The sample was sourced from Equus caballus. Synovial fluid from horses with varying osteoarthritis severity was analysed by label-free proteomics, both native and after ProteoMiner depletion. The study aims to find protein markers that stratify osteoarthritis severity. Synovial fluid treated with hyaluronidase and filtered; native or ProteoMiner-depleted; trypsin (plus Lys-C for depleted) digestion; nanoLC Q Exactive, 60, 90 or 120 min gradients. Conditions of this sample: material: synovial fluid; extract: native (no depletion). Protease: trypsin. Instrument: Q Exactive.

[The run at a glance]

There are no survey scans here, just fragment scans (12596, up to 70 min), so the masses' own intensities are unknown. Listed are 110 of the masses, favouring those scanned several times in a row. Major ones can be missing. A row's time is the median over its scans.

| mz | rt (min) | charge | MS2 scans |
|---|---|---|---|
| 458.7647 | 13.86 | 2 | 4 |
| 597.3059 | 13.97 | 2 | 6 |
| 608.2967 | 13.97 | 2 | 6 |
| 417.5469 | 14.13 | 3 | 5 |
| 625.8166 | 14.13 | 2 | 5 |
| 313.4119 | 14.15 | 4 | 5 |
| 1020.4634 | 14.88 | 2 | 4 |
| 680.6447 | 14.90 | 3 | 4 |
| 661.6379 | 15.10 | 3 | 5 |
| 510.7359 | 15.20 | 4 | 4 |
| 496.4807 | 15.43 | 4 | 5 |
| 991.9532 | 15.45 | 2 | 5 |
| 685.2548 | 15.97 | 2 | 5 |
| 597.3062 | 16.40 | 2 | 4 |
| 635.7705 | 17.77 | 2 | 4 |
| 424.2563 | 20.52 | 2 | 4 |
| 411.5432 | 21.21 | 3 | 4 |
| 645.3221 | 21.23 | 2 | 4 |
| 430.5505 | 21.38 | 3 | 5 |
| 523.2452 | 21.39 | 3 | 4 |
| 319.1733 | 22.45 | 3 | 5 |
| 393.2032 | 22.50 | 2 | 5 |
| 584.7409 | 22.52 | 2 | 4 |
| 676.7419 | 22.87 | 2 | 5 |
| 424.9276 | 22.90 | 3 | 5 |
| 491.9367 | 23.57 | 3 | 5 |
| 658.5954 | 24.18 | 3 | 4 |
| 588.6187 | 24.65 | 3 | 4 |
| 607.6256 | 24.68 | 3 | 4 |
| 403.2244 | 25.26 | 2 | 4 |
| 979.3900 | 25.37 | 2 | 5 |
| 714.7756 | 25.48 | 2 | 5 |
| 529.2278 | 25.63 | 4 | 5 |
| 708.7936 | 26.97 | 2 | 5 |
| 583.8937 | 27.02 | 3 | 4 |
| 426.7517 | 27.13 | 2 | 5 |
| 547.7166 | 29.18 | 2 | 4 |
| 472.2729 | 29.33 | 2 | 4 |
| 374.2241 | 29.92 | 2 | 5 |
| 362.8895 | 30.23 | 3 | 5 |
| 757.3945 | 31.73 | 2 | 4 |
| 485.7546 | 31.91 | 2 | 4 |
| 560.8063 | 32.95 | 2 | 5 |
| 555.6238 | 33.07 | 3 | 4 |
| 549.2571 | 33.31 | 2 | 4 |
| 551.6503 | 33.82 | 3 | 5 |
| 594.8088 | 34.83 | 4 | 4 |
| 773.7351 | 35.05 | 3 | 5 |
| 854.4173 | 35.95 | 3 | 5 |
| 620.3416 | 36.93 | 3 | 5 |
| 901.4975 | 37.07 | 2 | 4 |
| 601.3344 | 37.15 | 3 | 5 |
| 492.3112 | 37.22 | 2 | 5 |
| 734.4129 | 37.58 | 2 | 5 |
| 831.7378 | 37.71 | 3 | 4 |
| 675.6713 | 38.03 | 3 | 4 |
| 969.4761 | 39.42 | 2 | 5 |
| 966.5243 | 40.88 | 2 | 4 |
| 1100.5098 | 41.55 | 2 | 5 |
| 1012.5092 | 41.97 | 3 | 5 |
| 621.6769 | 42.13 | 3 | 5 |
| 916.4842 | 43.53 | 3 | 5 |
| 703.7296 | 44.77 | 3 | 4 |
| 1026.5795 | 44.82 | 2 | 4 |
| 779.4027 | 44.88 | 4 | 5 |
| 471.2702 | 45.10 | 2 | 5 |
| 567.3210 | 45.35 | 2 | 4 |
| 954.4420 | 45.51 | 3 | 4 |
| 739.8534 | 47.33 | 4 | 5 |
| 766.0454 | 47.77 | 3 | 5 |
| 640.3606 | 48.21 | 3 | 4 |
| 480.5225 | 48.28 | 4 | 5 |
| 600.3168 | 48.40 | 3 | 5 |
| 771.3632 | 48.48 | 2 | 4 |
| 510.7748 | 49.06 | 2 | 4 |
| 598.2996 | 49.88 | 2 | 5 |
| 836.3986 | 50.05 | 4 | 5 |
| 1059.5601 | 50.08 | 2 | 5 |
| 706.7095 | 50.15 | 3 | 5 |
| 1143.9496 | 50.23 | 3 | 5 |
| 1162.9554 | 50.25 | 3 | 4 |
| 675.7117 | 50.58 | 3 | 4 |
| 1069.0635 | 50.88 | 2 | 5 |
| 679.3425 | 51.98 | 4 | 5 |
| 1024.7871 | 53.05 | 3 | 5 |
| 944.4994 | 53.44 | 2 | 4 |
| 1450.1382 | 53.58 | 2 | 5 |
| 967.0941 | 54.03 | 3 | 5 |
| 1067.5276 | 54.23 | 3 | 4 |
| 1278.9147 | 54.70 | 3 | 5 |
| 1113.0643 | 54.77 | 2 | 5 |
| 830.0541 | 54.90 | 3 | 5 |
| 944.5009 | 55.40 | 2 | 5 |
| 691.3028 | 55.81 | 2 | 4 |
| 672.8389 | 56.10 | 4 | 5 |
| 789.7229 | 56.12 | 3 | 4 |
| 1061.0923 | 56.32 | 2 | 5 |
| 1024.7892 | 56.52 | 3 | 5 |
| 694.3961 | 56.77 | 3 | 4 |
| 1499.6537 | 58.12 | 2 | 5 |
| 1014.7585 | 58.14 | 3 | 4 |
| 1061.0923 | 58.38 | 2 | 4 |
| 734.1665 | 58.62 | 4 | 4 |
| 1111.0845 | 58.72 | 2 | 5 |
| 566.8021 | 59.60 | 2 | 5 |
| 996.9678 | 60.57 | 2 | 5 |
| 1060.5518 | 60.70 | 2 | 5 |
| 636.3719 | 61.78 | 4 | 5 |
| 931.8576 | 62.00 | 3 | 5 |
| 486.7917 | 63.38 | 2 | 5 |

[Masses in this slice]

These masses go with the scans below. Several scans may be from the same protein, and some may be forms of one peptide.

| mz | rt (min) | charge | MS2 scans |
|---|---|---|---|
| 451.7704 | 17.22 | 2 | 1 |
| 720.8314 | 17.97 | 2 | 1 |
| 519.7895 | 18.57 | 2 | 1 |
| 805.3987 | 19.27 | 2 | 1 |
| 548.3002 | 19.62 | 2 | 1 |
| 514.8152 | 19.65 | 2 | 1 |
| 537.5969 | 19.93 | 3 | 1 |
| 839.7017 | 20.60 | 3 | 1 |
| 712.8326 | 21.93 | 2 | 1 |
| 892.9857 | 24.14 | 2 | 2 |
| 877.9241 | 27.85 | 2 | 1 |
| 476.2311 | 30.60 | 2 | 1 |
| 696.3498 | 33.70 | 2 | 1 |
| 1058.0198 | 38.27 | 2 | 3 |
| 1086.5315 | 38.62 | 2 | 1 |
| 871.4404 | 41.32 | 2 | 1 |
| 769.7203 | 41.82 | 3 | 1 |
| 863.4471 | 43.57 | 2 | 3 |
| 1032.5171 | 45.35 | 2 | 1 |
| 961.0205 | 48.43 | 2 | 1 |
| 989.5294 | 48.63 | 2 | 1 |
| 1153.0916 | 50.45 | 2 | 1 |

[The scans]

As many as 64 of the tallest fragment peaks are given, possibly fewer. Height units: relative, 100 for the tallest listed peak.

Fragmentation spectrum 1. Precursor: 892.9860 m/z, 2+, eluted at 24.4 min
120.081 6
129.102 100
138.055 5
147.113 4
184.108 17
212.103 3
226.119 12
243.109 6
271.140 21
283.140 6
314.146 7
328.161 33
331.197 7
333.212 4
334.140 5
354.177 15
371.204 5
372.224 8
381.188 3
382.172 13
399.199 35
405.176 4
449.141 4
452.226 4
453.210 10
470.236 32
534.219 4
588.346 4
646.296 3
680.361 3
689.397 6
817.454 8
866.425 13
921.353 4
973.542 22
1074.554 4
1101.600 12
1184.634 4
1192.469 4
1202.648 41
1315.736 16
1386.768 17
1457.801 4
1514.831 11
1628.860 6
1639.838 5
Call: [Carbamidomethyl]-VNGAAITQGVQTTRPSK (prob. 0.75)
What each peak is: 129.102: a1, 147.113: y1, 243.109: internal NGA, 271.140: b2, 314.146: internal NGAA, 328.161: b3, 331.197: y3, 371.204: a4, 381.188: b4-H2O, 382.172: b4-NH3, 399.199: b4, 452.226: b5-H2O, 453.210: b5-NH3, 470.236: b5, 588.346: y5, 689.397: y6, 817.454: y7, 973.542: y9, 1101.600: y10, 1184.634: y11-H2O, 1202.648: y11, 1315.736: y12, 1386.768: y13, 1457.801: y14, 1514.831: y15, 1628.860: y16

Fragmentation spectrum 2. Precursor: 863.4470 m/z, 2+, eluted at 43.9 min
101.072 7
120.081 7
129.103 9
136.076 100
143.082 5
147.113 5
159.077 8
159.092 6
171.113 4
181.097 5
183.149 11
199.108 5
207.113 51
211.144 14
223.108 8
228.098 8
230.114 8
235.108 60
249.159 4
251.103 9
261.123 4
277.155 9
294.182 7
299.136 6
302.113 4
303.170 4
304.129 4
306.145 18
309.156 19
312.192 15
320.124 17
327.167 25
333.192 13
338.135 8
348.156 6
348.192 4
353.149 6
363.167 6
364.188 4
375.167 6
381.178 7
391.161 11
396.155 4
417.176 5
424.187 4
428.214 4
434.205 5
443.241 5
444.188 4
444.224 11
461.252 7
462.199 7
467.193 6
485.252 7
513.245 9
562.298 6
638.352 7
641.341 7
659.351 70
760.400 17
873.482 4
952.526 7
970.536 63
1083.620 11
Call: YAASSYLPLTPTQWK (prob. 0.99)
What each peak is: 101.072: immonium Q, 129.103: y1-H2O, 136.076: immonium Y, 143.082: internal AA, 147.113: y1, 159.077: internal AS, 159.092: immonium W, 171.113: internal TP-CO, 181.097: internal TP-H2O, 183.149: internal LP-CO, 199.108: internal TP, 207.113: a2, 211.144: internal LP, 223.108: internal SY-CO, 230.114: internal TQ, 235.108: b2, 249.159: internal YL-CO, 251.103: internal SY, 277.155: internal YL, 294.182: internal PLT-H2O, 306.145: b3, 309.156: internal PTQ-H2O, 312.192: internal PLT, 320.124: internal SSY-H2O, 327.167: internal PTQ, 333.192: y2, 338.135: internal SSY, 364.188: internal SYL, 375.167: b4-H2O, 428.214: internal TPTQ, 443.241: y3-H2O, 444.224: y3-NH3, 461.252: y3, 462.199: b5-H2O, 513.245: internal PTQW, 562.298: y4, 638.352: internal PLTPTQ, 641.341: y5-H2O, 659.351: y5, 760.400: y6, 873.482: y7, 952.526: y8-H2O, 970.536: y8, 1083.620: y9

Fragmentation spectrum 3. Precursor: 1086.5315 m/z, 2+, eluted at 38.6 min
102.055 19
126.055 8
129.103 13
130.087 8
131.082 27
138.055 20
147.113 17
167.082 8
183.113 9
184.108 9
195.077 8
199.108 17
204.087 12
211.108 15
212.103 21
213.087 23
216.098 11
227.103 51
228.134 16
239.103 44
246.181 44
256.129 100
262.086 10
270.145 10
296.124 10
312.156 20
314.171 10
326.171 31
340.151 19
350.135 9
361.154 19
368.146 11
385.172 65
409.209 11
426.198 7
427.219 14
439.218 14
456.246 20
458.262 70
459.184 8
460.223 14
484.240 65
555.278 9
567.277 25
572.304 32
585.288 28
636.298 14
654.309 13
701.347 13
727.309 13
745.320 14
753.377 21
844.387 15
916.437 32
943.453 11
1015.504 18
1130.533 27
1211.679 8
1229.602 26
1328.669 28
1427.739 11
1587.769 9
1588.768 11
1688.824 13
Call: [Carbamidomethyl]-TPEVTC[Carbamidomethyl]VVVDVSQENPDVK (prob. 0.70); TPE[Carbamidomethyl]VTC[Carbamidomethyl]VVVDVSQENPDVK (prob. 0.05)
Positional isomers that this scan does not fully resolve.
What each peak is (first sequence): 102.055: immonium E, 129.103: y1-H2O, 130.087: y1-NH3, 131.082: a1, 147.113: y1, 184.108: internal NP-CO, 199.108: internal PE-CO, 212.103: internal NP, 213.087: internal PD, 216.098: internal SQ, 227.103: internal PE, 228.134: a2, 246.181: y2, 256.129: b2, 262.086: internal TC[Carbamidomethyl], 312.156: internal PDV, 314.171: internal VVD, 326.171: internal PEV, 361.154: internal VTC[Carbamidomethyl], 385.172: b3, 426.198: internal NPDV, 427.219: internal PEVT, 456.246: a4, 458.262: y4, 459.184: internal SQEN, 460.223: internal VTC[Carbamidomethyl]V, 484.240: b4, 555.278: y5-NH3, 567.277: b5-H2O, 572.304: y5, 585.288: b5, 701.347: y6, 727.309: b6-H2O, 745.320: b6, 844.387: b7, 916.437: y8, 943.453: b8, 1015.504: y9, 1130.533: y10, 1229.602: y11, 1328.669: y12, 1427.739: y13, 1587.769: y14, 1588.768: y14 M+1, 1688.824: y15

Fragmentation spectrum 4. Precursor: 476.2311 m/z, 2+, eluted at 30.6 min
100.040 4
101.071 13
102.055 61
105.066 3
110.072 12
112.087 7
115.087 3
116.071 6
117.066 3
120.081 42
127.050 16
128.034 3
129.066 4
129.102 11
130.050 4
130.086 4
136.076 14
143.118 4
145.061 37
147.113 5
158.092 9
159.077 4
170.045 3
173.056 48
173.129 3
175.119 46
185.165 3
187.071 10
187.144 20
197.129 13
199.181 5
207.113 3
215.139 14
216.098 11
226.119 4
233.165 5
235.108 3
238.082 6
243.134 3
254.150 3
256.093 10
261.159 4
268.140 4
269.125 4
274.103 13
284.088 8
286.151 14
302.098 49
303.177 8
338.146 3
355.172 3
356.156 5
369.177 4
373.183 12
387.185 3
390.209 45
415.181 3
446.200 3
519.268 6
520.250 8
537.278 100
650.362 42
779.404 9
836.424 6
Call: N[Deamidated]GEIFSQR (prob. 0.99)
What each peak is: 101.071: immonium Q, 102.055: immonium E, 112.087: immonium R-NH3, 120.081: immonium F, 145.061: a2, 158.092: y1-NH3, 159.077: internal GE-CO, 173.056: b2, 175.119: y1, 187.071: internal GE, 207.113: internal FS-CO, 215.139: internal EI-CO, 216.098: internal SQ, 233.165: internal IF-CO, 235.108: internal FS, 243.134: internal EI, 261.159: internal IF, 274.103: a3, 284.088: b3-H2O, 286.151: y2-NH3, 302.098: b3, 303.177: y2, 373.183: y3-NH3, 387.185: a4, 390.209: y3, 415.181: b4, 519.268: y4-H2O, 520.250: y4-NH3, 537.278: y4, 650.362: y5, 779.404: y6, 836.424: y7

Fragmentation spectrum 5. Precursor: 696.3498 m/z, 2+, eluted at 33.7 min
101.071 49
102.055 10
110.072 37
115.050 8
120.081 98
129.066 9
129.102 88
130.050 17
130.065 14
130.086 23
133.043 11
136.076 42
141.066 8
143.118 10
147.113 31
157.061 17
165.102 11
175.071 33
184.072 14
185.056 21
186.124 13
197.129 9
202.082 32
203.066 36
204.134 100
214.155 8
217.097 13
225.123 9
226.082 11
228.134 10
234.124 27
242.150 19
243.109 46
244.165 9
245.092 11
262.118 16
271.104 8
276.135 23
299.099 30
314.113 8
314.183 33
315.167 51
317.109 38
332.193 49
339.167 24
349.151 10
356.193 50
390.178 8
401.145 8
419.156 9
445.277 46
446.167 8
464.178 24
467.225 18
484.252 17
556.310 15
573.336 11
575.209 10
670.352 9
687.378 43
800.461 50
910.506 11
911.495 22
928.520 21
Call: [Carbamyl]-ASDFQLNQLQGK (prob. 0.85)
What each peak is: 101.071: immonium Q, 115.050: b1, 120.081: immonium F, 129.102: y1-H2O, 130.086: y1-NH3, 147.113: y1, 175.071: internal SD-CO, 184.072: b2-H2O, 185.056: internal SD-H2O, 186.124: y2-H2O, 202.082: b2, 203.066: internal SD, 204.134: y2, 214.155: internal QL-CO, 228.134: internal LN, 242.150: internal QL, 243.109: internal NQ, 276.135: internal FQ, 299.099: b3-H2O, 314.183: y3-H2O, 315.167: y3-NH3, 317.109: b3, 332.193: y3, 356.193: internal QLN, 445.277: y4, 446.167: b4-H2O, 464.178: b4, 484.252: internal QLNQ, 556.310: y5-NH3, 573.336: y5, 575.209: b5-NH3, 670.352: y6-NH3, 687.378: y6, 800.461: y7, 911.495: y8-NH3, 928.520: y8

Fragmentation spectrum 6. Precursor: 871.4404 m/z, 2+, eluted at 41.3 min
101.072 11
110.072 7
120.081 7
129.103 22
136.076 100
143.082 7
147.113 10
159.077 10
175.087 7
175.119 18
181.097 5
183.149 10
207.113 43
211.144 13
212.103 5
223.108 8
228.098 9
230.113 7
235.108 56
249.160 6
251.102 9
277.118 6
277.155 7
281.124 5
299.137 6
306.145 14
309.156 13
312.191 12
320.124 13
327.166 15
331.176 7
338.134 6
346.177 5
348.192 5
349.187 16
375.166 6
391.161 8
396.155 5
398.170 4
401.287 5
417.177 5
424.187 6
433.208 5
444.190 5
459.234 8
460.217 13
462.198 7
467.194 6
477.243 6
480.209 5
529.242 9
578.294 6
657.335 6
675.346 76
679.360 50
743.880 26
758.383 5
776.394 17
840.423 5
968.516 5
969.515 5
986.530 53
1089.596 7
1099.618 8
Relative to scan 2, the neutral mass is about 15.99 Da heavier. Shared peaks include that scan's b2, b3 and y1. Shifted by that mass: that scan's y2 to 349.187, y3 to 477.243, y4 to 578.294, y5 to 675.346, y6 to 776.394.
Call: YAASSYLPLTPTQW[Oxidation]K (prob. 0.90)
What each peak is: 101.072: immonium Q, 129.103: y1-H2O, 136.076: immonium Y, 143.082: internal AA, 147.113: y1, 159.077: internal AS, 183.149: internal LP-CO, 207.113: a2, 211.144: internal LP, 212.103: internal TQ-H2O, 223.108: internal SY-CO, 230.113: internal TQ, 235.108: b2, 249.160: internal YL-CO, 251.102: internal SY, 277.155: internal YL, 306.145: b3, 309.156: internal PTQ-H2O, 312.191: internal PLT, 320.124: internal SSY-H2O, 327.166: internal PTQ, 331.176: y2-H2O, 338.134: internal SSY, 349.187: y2, 375.166: b4-H2O, 459.234: y3-H2O, 460.217: y3-NH3, 462.198: b5-H2O, 477.243: y3, 480.209: b5, 529.242: internal PTQW[Oxidation], 578.294: y4, 657.335: y5-H2O, 675.346: y5, 758.383: y6-H2O, 776.394: y6, 968.516: y8-H2O, 969.515: y8-H2O M+1, 986.530: y8, 1099.618: y9

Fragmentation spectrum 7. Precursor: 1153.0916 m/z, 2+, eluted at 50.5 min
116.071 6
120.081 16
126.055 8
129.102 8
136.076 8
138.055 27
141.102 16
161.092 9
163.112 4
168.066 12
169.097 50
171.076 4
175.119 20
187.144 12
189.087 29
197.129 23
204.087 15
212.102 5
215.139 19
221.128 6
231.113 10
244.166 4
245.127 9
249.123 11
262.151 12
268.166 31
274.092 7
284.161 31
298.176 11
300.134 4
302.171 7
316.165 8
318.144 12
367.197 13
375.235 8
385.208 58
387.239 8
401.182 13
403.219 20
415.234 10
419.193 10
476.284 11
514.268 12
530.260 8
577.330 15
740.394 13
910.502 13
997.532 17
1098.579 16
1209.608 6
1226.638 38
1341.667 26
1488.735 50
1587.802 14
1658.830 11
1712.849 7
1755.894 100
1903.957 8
Call: STITFPAVFDQTSGLYTTISR (prob. 0.99)
What each peak is: 120.081: immonium F, 136.076: immonium Y, 141.102: internal PA-CO, 161.092: a2, 169.097: internal PA, 171.076: b2-H2O, 175.119: y1, 187.144: internal TI-CO, 189.087: b2, 197.129: internal TI-H2O, 215.139: internal TI, 221.128: internal TF-CO, 231.113: internal TF-H2O, 245.127: y2-NH3, 249.123: internal TF, 262.151: y2, 268.166: internal PAV, 284.161: b3-H2O, 302.171: b3, 316.165: internal FPA, 375.235: y3, 385.208: b4-H2O, 403.219: b4, 415.234: internal FPAV, 476.284: y4, 530.260: internal PAVFD, 577.330: y5, 740.394: y6, 910.502: y8, 997.532: y9, 1098.579: y10, 1209.608: y11-NH3, 1226.638: y11, 1341.667: y12, 1488.735: y13, 1587.802: y14, 1658.830: y15, 1755.894: y16

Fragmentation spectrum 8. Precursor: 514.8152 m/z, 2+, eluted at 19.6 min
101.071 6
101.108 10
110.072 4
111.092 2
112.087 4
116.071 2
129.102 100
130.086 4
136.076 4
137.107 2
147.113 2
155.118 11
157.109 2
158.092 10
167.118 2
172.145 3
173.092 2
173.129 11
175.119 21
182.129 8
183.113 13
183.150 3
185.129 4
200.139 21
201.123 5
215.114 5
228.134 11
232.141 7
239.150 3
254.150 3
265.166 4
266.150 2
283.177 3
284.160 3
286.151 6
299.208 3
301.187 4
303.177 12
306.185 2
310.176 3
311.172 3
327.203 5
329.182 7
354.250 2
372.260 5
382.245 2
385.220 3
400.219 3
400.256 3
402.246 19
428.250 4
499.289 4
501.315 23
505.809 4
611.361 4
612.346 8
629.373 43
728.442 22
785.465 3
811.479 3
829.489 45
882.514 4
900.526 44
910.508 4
Call: KATVQVVAGR (prob. 0.99)
What each peak is: 101.071: immonium Q, 101.108: a1, 112.087: immonium R-NH3, 157.109: y1-H2O, 158.092: y1-NH3, 172.145: a2, 173.092: internal AT, 173.129: internal TV-CO, 175.119: y1, 182.129: b2-H2O, 183.113: b2-NH3, 200.139: b2, 201.123: internal TV, 215.114: y2-NH3, 228.134: internal VQ, 232.141: y2, 283.177: b3-H2O, 284.160: b3-NH3, 286.151: y3-NH3, 301.187: b3, 303.177: y3, 311.172: internal TVQ-H2O, 327.203: internal VQV, 329.182: internal TVQ, 372.260: a4, 382.245: b4-H2O, 385.220: y4-NH3, 400.219: internal ATVQ, 400.256: b4, 402.246: y4, 428.250: internal TVQV, 501.315: y5, 505.809: p-H2O²⁺, 612.346: y6-NH3, 629.373: y6, 728.442: y7, 811.479: y8-H2O, 829.489: y8, 882.514: y9-H2O, 900.526: y9

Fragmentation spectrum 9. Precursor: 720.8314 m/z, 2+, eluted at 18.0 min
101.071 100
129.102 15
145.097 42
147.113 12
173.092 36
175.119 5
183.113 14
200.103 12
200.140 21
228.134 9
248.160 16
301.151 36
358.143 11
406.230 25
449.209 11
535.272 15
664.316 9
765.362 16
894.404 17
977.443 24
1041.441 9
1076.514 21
Call: TAQVM[Oxidation]ETEEGTTK (prob. 0.99)
What each peak is: 101.071: immonium Q, 129.102: y1-H2O, 145.097: a2, 147.113: y1, 173.092: b2, 200.103: internal AQ, 200.140: internal QV-CO, 228.134: internal QV, 248.160: y2, 301.151: b3, 406.230: y4, 535.272: y5, 664.316: y6, 765.362: y7, 894.404: y8, 977.443: y9-CH4SO, 1041.441: y9, 1076.514: y10-CH4SO

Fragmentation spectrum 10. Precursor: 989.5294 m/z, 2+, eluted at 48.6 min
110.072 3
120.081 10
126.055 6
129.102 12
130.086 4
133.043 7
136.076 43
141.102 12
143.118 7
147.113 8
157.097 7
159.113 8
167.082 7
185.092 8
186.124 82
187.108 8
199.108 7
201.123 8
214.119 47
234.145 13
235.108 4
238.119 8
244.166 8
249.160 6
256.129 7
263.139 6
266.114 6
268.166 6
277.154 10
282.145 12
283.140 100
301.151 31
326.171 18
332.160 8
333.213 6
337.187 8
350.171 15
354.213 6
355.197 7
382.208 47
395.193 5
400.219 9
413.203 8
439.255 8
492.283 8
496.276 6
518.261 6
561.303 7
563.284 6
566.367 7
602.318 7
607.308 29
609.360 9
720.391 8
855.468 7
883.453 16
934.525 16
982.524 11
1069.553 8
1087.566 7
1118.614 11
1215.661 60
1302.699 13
Call: [Carbamidomethyl]-GVSVYLSPPSPLDLYVSK (prob. 0.70)
What each peak is: 129.102: y1-H2O, 130.086: y1-NH3, 136.076: immonium Y, 147.113: y1, 157.097: internal SP-CO, 159.113: internal VS-CO, 167.082: internal SP-H2O, 185.092: internal SP, 186.124: a2, 187.108: internal VS, 201.123: internal LS, 214.119: b2, 234.145: y2, 249.160: internal YL-CO, 263.139: internal VY, 277.154: internal YL, 282.145: internal SPP, 283.140: b3-H2O, 301.151: b3, 326.171: internal PLD, 332.160: internal SVY-H2O, 333.213: y3, 350.171: internal SVY, 382.208: b4-H2O, 400.219: b4, 413.203: internal SPLD, 439.255: internal PLDL, 492.283: internal PPSPL, 496.276: y4, 563.284: b5, 602.318: internal PLDLY, 607.308: internal PPSPLD, 609.360: y5, 934.525: y8, 1118.614: y10, 1215.661: y11, 1302.699: y12

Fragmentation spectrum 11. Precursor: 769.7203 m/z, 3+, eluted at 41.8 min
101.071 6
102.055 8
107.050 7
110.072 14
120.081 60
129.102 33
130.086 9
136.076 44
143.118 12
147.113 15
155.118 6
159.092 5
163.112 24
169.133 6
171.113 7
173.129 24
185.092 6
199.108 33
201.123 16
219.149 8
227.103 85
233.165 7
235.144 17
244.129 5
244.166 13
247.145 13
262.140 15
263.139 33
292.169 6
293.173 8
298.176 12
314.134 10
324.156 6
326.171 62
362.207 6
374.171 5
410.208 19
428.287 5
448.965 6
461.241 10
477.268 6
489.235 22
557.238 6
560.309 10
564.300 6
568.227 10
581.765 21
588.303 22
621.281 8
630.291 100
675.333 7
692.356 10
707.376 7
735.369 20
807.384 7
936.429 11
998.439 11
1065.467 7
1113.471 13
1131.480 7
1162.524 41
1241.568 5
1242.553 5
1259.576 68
Call: LSPEVYVFLPPEEDQSSKDK (prob. 0.99)
What each peak is: 101.071: immonium Q, 102.055: immonium E, 120.081: immonium F, 129.102: y1-H2O, 130.086: y1-NH3, 136.076: immonium Y, 147.113: y1, 173.129: a2, 185.092: internal SP, 199.108: internal PE-CO, 201.123: b2, 219.149: internal VF-CO, 227.103: internal PE, 235.144: internal VY-CO, 244.129: y2-H2O, 247.145: internal VF, 262.140: y2, 263.139: internal VY, 298.176: b3, 314.134: internal SPE, 324.156: internal PPE, 326.171: internal PEV, 362.207: internal VYV, 410.208: internal YVF, 477.268: y4, 489.235: internal PEVY, 564.300: y5, 568.227: internal PPEED, 581.765: y10²⁺, 588.303: internal PEVYV, 621.281: y11-H2O²⁺, 630.291: y11²⁺, 675.333: y6-NH3, 692.356: y6, 735.369: internal PEVYVF, 807.384: y7, 936.429: y8, 1065.467: y9, 1162.524: y10, 1241.568: y11-H2O, 1242.553: y11-NH3, 1259.576: y11

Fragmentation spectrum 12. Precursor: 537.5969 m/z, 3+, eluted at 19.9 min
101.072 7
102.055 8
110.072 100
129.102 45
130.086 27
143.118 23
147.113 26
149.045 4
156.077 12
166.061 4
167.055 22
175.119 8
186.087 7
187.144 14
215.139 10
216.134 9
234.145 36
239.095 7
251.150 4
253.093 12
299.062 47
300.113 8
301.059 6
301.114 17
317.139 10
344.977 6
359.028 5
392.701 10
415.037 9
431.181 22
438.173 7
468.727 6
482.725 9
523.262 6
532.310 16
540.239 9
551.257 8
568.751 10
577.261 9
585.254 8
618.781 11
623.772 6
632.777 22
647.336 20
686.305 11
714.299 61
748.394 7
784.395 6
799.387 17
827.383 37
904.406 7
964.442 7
Call: C[Carbamidomethyl]RNPGELHN[Deamidated]GQISK (prob. 0.99)
What each peak is: 101.072: immonium Q, 102.055: immonium E, 110.072: immonium H, 129.102: y1-H2O, 130.086: y1-NH3, 147.113: y1, 186.087: internal GQ, 216.134: y2-H2O, 234.145: y2, 251.150: internal LH, 253.093: internal HN[Deamidated], 300.113: b2-NH3, 301.114: internal N[Deamidated]GQ, 317.139: b2, 392.701: y7²⁺, 431.181: b3, 438.173: internal HN[Deamidated]GQ, 482.725: b8²⁺, 532.310: y5, 540.239: b9²⁺, 568.751: b10²⁺, 585.254: b5, 623.772: b11-H2O²⁺, 632.777: b11²⁺, 647.336: y6, 686.305: a6, 714.299: b6, 784.395: y7, 799.387: a7, 827.383: b7, 964.442: b8

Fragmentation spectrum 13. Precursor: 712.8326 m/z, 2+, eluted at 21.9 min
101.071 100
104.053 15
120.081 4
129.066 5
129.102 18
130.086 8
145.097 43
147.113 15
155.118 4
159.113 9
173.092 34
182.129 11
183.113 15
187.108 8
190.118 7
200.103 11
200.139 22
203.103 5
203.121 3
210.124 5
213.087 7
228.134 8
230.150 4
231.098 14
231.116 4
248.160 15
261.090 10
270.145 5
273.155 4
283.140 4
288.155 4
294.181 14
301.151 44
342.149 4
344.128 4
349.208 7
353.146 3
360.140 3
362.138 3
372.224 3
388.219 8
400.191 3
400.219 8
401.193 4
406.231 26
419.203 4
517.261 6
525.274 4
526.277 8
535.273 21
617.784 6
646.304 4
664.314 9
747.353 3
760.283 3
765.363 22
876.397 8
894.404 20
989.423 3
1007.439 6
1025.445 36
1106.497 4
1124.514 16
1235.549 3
Against scan 9, this peptide measures about 16.00 Da lighter. Shared peaks include that scan's b3, y1, y2, y4, y5, y6, y7 and y8. Moved by the same mass: scan 9's y9 to 1025.445.
Call: TAQVMETEEGTTK (prob. 0.99)
What each peak is: 101.071: immonium Q, 104.053: immonium M, 129.102: y1-H2O, 130.086: y1-NH3, 145.097: a2, 147.113: y1, 173.092: b2, 200.103: internal AQ, 200.139: internal QV-CO, 203.103: internal TT, 203.121: internal VM-CO, 213.087: internal ET-H2O, 228.134: internal QV, 230.150: y2-H2O, 231.098: internal ET, 231.116: internal VM, 248.160: y2, 261.090: internal ME, 273.155: a3, 283.140: b3-H2O, 301.151: b3, 344.128: internal MET-H2O, 349.208: y3, 360.140: internal ETE, 362.138: internal MET, 372.224: a4, 388.219: y4-H2O, 400.219: b4, 406.231: y4, 517.261: y5-H2O, 535.273: y5, 617.784: y11-H2O²⁺, 646.304: y6-H2O, 664.314: y6, 747.353: y7-H2O, 765.363: y7, 876.397: y8-H2O, 894.404: y8, 1007.439: y9-H2O, 1025.445: y9, 1106.497: y10-H2O, 1124.514: y10, 1235.549: y11-NH3

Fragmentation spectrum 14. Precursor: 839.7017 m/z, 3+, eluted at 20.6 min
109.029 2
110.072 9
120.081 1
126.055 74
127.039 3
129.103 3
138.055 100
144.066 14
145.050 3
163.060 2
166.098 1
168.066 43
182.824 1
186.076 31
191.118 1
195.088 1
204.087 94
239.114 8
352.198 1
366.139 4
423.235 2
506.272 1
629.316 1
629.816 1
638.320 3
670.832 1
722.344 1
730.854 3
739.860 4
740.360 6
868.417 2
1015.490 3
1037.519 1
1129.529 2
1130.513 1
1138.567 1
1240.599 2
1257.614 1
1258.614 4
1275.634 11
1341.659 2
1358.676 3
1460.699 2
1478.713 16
Call: HTLATSEQFNK carrying about 1241 Da of N-glycan of unsettled composition (prob. 0.90)
What each peak is: 110.072: immonium H, 120.081: immonium F, 129.103: y1-H2O, 138.055: HexNAc fragment oxonium, 144.066: HexNAc fragment oxonium, 168.066: HexNAc-2H2O oxonium, 186.076: HexNAc-H2O oxonium, 204.087: HexNAc oxonium, 239.114: b2, 352.198: b3, 366.139: HexHexNAc oxonium, 423.235: b4, 506.272: b5-H2O, 638.320: Y0²⁺, 722.344: b7-H2O, 739.860: Y1²⁺, 740.360: b7, 868.417: b8, 1015.490: b9, 1037.519: y9, 1129.529: b10, 1138.567: y10, 1275.634: Y0, 1478.713: Y1

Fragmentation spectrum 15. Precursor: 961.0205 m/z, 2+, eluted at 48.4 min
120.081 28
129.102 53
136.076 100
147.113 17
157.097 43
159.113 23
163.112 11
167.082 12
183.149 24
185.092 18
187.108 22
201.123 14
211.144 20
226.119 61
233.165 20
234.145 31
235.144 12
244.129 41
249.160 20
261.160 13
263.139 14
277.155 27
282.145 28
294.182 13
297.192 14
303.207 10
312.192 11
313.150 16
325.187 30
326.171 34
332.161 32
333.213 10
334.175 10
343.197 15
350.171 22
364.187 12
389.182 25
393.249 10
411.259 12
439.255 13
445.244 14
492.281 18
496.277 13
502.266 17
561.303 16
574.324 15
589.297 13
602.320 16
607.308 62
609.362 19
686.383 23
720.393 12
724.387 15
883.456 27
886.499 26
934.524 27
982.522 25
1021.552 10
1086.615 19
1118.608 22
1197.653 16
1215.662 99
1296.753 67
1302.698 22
Call: GVSVYLSPPSPLDLYVSK (prob. 0.99)
What each peak is: 129.102: a2, 136.076: immonium Y, 147.113: y1, 157.097: b2, 159.113: internal VS-CO, 167.082: internal SP-H2O, 183.149: internal PL-CO, 185.092: internal SP, 187.108: internal VS, 201.123: internal LS, 211.144: internal PL, 226.119: b3-H2O, 234.145: y2, 235.144: internal VY-CO, 244.129: b3, 249.160: internal YL-CO, 263.139: internal VY, 277.155: internal YL, 282.145: internal SPP, 325.187: b4-H2O, 326.171: internal PLD, 332.161: internal SVY-H2O, 333.213: y3, 343.197: b4, 350.171: internal SVY, 364.187: internal YLS, 439.255: internal PLDL, 492.281: internal PPSPL, 496.277: y4, 602.320: internal PLDLY, 607.308: internal PPSPLD, 609.362: y5, 724.387: y6, 934.524: y8, 1021.552: y9, 1118.608: y10, 1197.653: b12, 1215.662: y11, 1302.698: y12
Apparently also in the isolation window: LFDSYPITVTVPEVVSR, 2+, precursor 961.52. Ions: 261.160: b2, 686.383: y6, 886.499: y8, 1086.615: y10, 1296.753: y12

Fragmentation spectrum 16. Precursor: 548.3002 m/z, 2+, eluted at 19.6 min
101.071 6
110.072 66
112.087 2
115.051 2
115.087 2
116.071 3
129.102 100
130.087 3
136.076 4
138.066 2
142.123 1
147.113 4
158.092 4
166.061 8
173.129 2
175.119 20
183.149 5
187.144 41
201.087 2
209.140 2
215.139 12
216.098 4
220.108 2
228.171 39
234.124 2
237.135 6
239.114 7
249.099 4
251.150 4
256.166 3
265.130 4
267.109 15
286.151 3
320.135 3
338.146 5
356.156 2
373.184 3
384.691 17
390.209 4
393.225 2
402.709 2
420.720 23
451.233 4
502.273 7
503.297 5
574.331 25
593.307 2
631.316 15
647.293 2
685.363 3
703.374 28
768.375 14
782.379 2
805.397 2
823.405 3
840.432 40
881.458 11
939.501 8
Call: [Carbamidomethyl]-VVHEALSQR (prob. 0.85)
What each peak is: 101.071: immonium Q, 110.072: immonium H, 112.087: immonium R-NH3, 129.102: a1, 158.092: y1-NH3, 175.119: y1, 201.087: internal EA, 209.140: internal VH-CO, 216.098: internal SQ, 228.171: a2, 237.135: internal VH, 239.114: internal HE-CO, 249.099: internal HE-H2O, 256.166: b2, 267.109: internal HE, 286.151: y2-NH3, 320.135: internal HEA-H2O, 338.146: internal HEA, 373.184: y3-NH3, 390.209: y3, 393.225: b3, 420.720: y7²⁺, 451.233: internal HEAL, 503.297: y4, 574.331: y5, 593.307: b5, 685.363: y6-H2O, 703.374: y6, 823.405: y7-NH3, 840.432: y7, 939.501: y8

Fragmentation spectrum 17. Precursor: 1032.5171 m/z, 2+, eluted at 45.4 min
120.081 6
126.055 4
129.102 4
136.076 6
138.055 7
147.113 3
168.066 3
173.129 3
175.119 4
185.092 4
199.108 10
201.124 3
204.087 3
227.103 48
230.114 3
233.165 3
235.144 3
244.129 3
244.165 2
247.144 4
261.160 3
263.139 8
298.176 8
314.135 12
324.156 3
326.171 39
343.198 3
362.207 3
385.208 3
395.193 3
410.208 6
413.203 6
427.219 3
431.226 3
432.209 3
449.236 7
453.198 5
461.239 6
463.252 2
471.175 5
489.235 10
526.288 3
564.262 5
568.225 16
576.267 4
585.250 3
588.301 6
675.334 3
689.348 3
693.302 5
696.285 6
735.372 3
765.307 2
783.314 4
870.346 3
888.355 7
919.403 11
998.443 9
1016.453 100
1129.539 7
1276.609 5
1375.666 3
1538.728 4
Relative to scan 11, the neutral mass is about 243.12 Da lighter. The peaks in common include that scan's b2, b3 and y1. Moved by the same mass: scan 11's y6 to 449.236 (y4 here), y7 to 564.262 (y5 here), y8 to 693.302 (y6 here), y10 to 919.403 (y8 here), y11 to 1016.453 (y9 here).
Call: LSPEVYVFLPPEEDQSSK (prob. 0.99)
What each peak is: 120.081: immonium F, 129.102: y1-H2O, 136.076: immonium Y, 147.113: y1, 173.129: a2, 185.092: internal SP, 199.108: internal PE-CO, 201.124: b2, 227.103: internal PE, 233.165: internal FL-CO, 235.144: internal VY-CO, 247.144: internal VF, 261.160: internal FL, 263.139: internal VY, 298.176: b3, 314.135: internal SPE, 324.156: internal PPE, 326.171: internal PEV, 362.207: internal VYV, 410.208: internal YVF, 413.203: internal SPEV, 427.219: b4, 431.226: y4-H2O, 432.209: y4-NH3, 449.236: y4, 453.198: internal PPEE, 471.175: internal PEED, 489.235: internal PEVY, 526.288: b5, 564.262: y5, 568.225: internal PPEED, 588.301: internal PEVYV, 689.348: b6, 693.302: y6, 696.285: internal PPEEDQ, 735.372: internal PEVYVF, 919.403: y8, 998.443: y9-H2O, 1016.453: y9, 1129.539: y10, 1276.609: y11, 1375.666: y12, 1538.728: y13

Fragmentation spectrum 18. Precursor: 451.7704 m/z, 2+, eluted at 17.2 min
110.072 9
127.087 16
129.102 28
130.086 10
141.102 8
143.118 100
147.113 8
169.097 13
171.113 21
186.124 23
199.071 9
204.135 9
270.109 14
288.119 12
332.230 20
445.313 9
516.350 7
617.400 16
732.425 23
Call: AVDTALK[Carbamidomethyl]K (prob. 0.75)
What each peak is: 129.102: y1-H2O, 130.086: y1-NH3, 143.118: a2, 147.113: y1, 171.113: b2, 270.109: internal DTA-H2O, 288.119: internal DTA, 332.230: y2, 445.313: y3, 516.350: y4, 617.400: y5, 732.425: y6

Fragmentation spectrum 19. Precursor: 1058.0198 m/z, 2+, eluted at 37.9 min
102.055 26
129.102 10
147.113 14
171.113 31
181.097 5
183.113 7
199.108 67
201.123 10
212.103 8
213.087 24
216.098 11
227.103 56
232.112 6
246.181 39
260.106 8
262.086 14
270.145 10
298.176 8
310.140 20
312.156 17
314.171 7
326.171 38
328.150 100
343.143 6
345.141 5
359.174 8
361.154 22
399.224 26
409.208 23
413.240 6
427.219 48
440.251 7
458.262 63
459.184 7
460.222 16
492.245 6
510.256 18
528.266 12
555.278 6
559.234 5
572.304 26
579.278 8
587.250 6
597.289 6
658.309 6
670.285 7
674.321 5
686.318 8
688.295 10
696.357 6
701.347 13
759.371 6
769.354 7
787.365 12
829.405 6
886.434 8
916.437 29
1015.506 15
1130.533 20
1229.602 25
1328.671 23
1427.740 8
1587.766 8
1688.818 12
Call: TPEVTC[Carbamidomethyl]VVVDVSQENPDVK (prob. 0.99)
What each peak is: 102.055: immonium E, 129.102: y1-H2O, 147.113: y1, 171.113: a2, 181.097: b2-H2O, 183.113: internal VT-H2O, 199.108: b2, 201.123: internal VT, 212.103: internal NP, 213.087: internal PD, 216.098: internal SQ, 227.103: internal PE, 232.112: internal C[Carbamidomethyl]V-CO, 246.181: y2, 260.106: internal C[Carbamidomethyl]V, 262.086: internal TC[Carbamidomethyl], 310.140: b3-H2O, 312.156: internal PDV, 314.171: internal VVD, 326.171: internal PEV, 328.150: b3, 343.143: internal VTC[Carbamidomethyl]-H2O, 345.141: internal SQE, 359.174: internal C[Carbamidomethyl]VV, 361.154: internal VTC[Carbamidomethyl], 399.224: a4, 409.208: b4-H2O, 413.240: internal VVVD, 427.219: b4, 440.251: y4-H2O, 458.262: y4, 459.184: internal SQEN, 460.222: internal VTC[Carbamidomethyl]V, 510.256: b5-H2O, 528.266: b5, 555.278: y5-NH3, 572.304: y5, 587.250: internal PEVTC[Carbamidomethyl], 670.285: b6-H2O, 686.318: internal PEVTC[Carbamidomethyl]V, 688.295: b6, 701.347: y6, 759.371: a7, 769.354: b7-H2O, 787.365: b7, 829.405: y7, 886.434: b8, 916.437: y8, 1015.506: y9, 1130.533: y10, 1229.602: y11, 1328.671: y12, 1427.740: y13, 1587.766: y14, 1688.818: y15

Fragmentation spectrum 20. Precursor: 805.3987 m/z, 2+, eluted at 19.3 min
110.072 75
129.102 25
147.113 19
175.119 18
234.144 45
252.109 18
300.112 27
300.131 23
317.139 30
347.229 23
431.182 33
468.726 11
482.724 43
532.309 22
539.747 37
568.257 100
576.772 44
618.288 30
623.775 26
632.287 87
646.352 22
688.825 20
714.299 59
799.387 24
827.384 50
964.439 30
Compared with scan 12, the neutral mass is about 0.99 Da lighter. The peaks in common include that scan's b3, b6, b7, b8, b8²⁺, y1, y2 and y5. Moved by the same mass, divided by the ion's charge: that scan's b9²⁺ to 539.747, b10²⁺ to 568.257, b11²⁺ to 632.287, y6 to 646.352.
Call: C[Carbamidomethyl]RNPGELHNGQISK (prob. 0.99)
What each peak is: 110.072: immonium H, 129.102: y1-H2O, 147.113: y1, 234.144: y2, 252.109: internal HN, 300.112: b2-NH3, 300.131: internal NGQ, 317.139: b2, 347.229: y3, 431.182: b3, 482.724: b8²⁺, 532.309: y5, 539.747: b9²⁺, 568.257: b10²⁺, 623.775: b11-NH3²⁺, 632.287: b11²⁺, 646.352: y6, 688.825: b12²⁺, 714.299: b6, 799.387: a7, 827.384: b7, 964.439: b8

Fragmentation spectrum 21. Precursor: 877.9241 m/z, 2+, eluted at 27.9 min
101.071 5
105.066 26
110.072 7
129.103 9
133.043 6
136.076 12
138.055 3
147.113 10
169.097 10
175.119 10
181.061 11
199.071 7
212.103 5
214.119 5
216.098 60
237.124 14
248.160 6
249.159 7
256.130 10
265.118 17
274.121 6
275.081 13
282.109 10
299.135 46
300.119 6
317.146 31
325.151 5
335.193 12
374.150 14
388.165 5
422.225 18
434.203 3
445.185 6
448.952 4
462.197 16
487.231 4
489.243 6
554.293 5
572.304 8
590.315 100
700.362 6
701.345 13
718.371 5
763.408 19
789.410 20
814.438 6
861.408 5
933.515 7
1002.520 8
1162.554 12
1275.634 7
Call: SQTYIC[Carbamidomethyl]NVAQPASSTK (prob. 0.75)
What each peak is: 101.071: immonium Q, 129.103: y1-H2O, 133.043: immonium C(cam), 136.076: immonium Y, 147.113: y1, 169.097: internal PA, 199.071: b2-NH3, 214.119: internal NV, 216.098: b2, 237.124: internal TY-CO, 248.160: y2, 256.130: internal PAS, 265.118: internal TY, 274.121: internal IC[Carbamidomethyl], 275.081: internal C[Carbamidomethyl]N, 299.135: b3-H2O, 300.119: b3-NH3, 317.146: b3, 335.193: y3, 374.150: internal C[Carbamidomethyl]NV, 388.165: internal IC[Carbamidomethyl]N, 422.225: y4, 445.185: internal C[Carbamidomethyl]NVA, 462.197: b4-H2O, 487.231: internal IC[Carbamidomethyl]NV, 572.304: y6-H2O, 590.315: y6, 700.362: y7-H2O, 701.345: y7-NH3, 718.371: y7, 789.410: y8, 1002.520: y10, 1162.554: y11, 1275.634: y12

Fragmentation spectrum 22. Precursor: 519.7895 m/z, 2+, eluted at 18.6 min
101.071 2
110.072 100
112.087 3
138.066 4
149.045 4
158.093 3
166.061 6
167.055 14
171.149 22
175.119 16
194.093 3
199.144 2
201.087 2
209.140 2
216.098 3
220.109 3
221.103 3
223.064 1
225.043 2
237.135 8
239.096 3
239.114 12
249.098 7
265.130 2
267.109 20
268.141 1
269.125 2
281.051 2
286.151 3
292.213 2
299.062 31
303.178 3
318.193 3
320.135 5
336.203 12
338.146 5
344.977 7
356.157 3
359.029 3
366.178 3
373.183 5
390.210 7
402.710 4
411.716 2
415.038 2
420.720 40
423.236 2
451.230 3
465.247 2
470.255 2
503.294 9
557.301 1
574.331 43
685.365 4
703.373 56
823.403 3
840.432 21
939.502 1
Against scan 16, the neutral mass is about 57.02 Da lighter. Recurring here: scan 16's y1, y3, y4, y5, y6, y7, y7²⁺ and y8. Shifted by that mass: that scan's b2 to 199.144, b3 to 336.203.
Call: VVHEALSQR (prob. 0.99)
What each peak is: 101.071: immonium Q, 110.072: immonium H, 112.087: immonium R-NH3, 158.093: y1-NH3, 171.149: a2, 175.119: y1, 199.144: b2, 201.087: internal EA, 209.140: internal VH-CO, 216.098: internal SQ, 237.135: internal VH, 239.114: internal HE-CO, 249.098: internal HE-H2O, 267.109: internal HE, 286.151: y2-NH3, 303.178: y2, 318.193: b3-H2O, 320.135: internal HEA-H2O, 336.203: b3, 338.146: internal HEA, 366.178: internal VHE, 373.183: y3-NH3, 390.210: y3, 411.716: y7-H2O²⁺, 420.720: y7²⁺, 451.230: internal HEAL, 465.247: b4, 470.255: y8²⁺, 503.294: y4, 557.301: y5-NH3, 574.331: y5, 685.365: y6-H2O, 703.373: y6, 823.403: y7-NH3, 840.432: y7, 939.502: y8

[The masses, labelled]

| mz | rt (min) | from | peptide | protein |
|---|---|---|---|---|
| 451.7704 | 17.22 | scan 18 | AVDTALK[Carbamidomethyl]K (uncertain) | KNG1, if the peptide is right |
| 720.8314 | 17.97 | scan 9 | TAQVM[Oxidation]ETEEGTTK | KNG1 |
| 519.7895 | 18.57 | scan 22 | VVHEALSQR | IGHE |
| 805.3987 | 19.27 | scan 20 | C[Carbamidomethyl]RNPGELHNGQISK | C4BPA |
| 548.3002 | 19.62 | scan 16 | [Carbamidomethyl]-VVHEALSQR | IGHE |
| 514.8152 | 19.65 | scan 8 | KATVQVVAGR | KNG1 |
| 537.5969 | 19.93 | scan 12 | C[Carbamidomethyl]RNPGELHN[Deamidated]GQISK | C4BPA |
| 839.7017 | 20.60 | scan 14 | HTLATSEQFNK carrying about 1241 Da of N-glycan of unsettled composition | IGHE |
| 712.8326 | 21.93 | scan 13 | TAQVMETEEGTTK | KNG1 |
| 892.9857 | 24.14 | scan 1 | [Carbamidomethyl]-VNGAAITQGVQTTRPSK (uncertain) | IGL, if the peptide is right |
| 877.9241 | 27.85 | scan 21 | SQTYIC[Carbamidomethyl]NVAQPASSTK (uncertain) | - |
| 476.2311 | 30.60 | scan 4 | N[Deamidated]GEIFSQR | C4BPA |
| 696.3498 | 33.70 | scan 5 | [Carbamyl]-ASDFQLNQLQGK | a variant or close relative of TF |
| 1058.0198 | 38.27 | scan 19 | TPEVTC[Carbamidomethyl]VVVDVSQENPDVK | IGHM |
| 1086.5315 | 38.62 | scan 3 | [Carbamidomethyl]-TPEVTC[Carbamidomethyl]VVVDVSQENPDVK (uncertain) | IGHM, if the peptide is right |
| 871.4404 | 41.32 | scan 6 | YAASSYLPLTPTQW[Oxidation]K | IGL |
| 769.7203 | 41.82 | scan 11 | LSPEVYVFLPPEEDQSSKDK | IGHE |
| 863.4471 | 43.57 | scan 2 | YAASSYLPLTPTQWK | IGL |
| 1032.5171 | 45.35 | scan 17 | LSPEVYVFLPPEEDQSSK | IGHE |
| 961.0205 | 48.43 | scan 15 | GVSVYLSPPSPLDLYVSK | IGHE |
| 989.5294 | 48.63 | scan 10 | [Carbamidomethyl]-GVSVYLSPPSPLDLYVSK (uncertain) | IGHE, if the peptide is right |
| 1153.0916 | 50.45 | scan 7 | STITFPAVFDQTSGLYTTISR | IGHE |

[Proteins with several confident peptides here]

- Scans 4, 12 and 20: 2 peptides of Complement component 4 binding protein alpha (C4BPA, A0A3Q2HVB6). These scans cover residues 231-244 and 492-499 of its 714 residues.
- Scans 7, 11, 14, 15, 16, 17 and 22: 6 peptides of Immunoglobulin heavy constant epsilon (IGHE, A0A9L0S2W4). These scans cover residues 59-79, 221-238, 270-280, 326-345 and 414-422 of its 504 residues. Scan 10 may belong here too.
- Scans 8, 9 and 13: 2 peptides of Thiol proteinase inhibitor (KNG1, F7C0D9). These scans cover residues 308-317 and 392-404 of its 429 residues. Scan 18 may belong here too.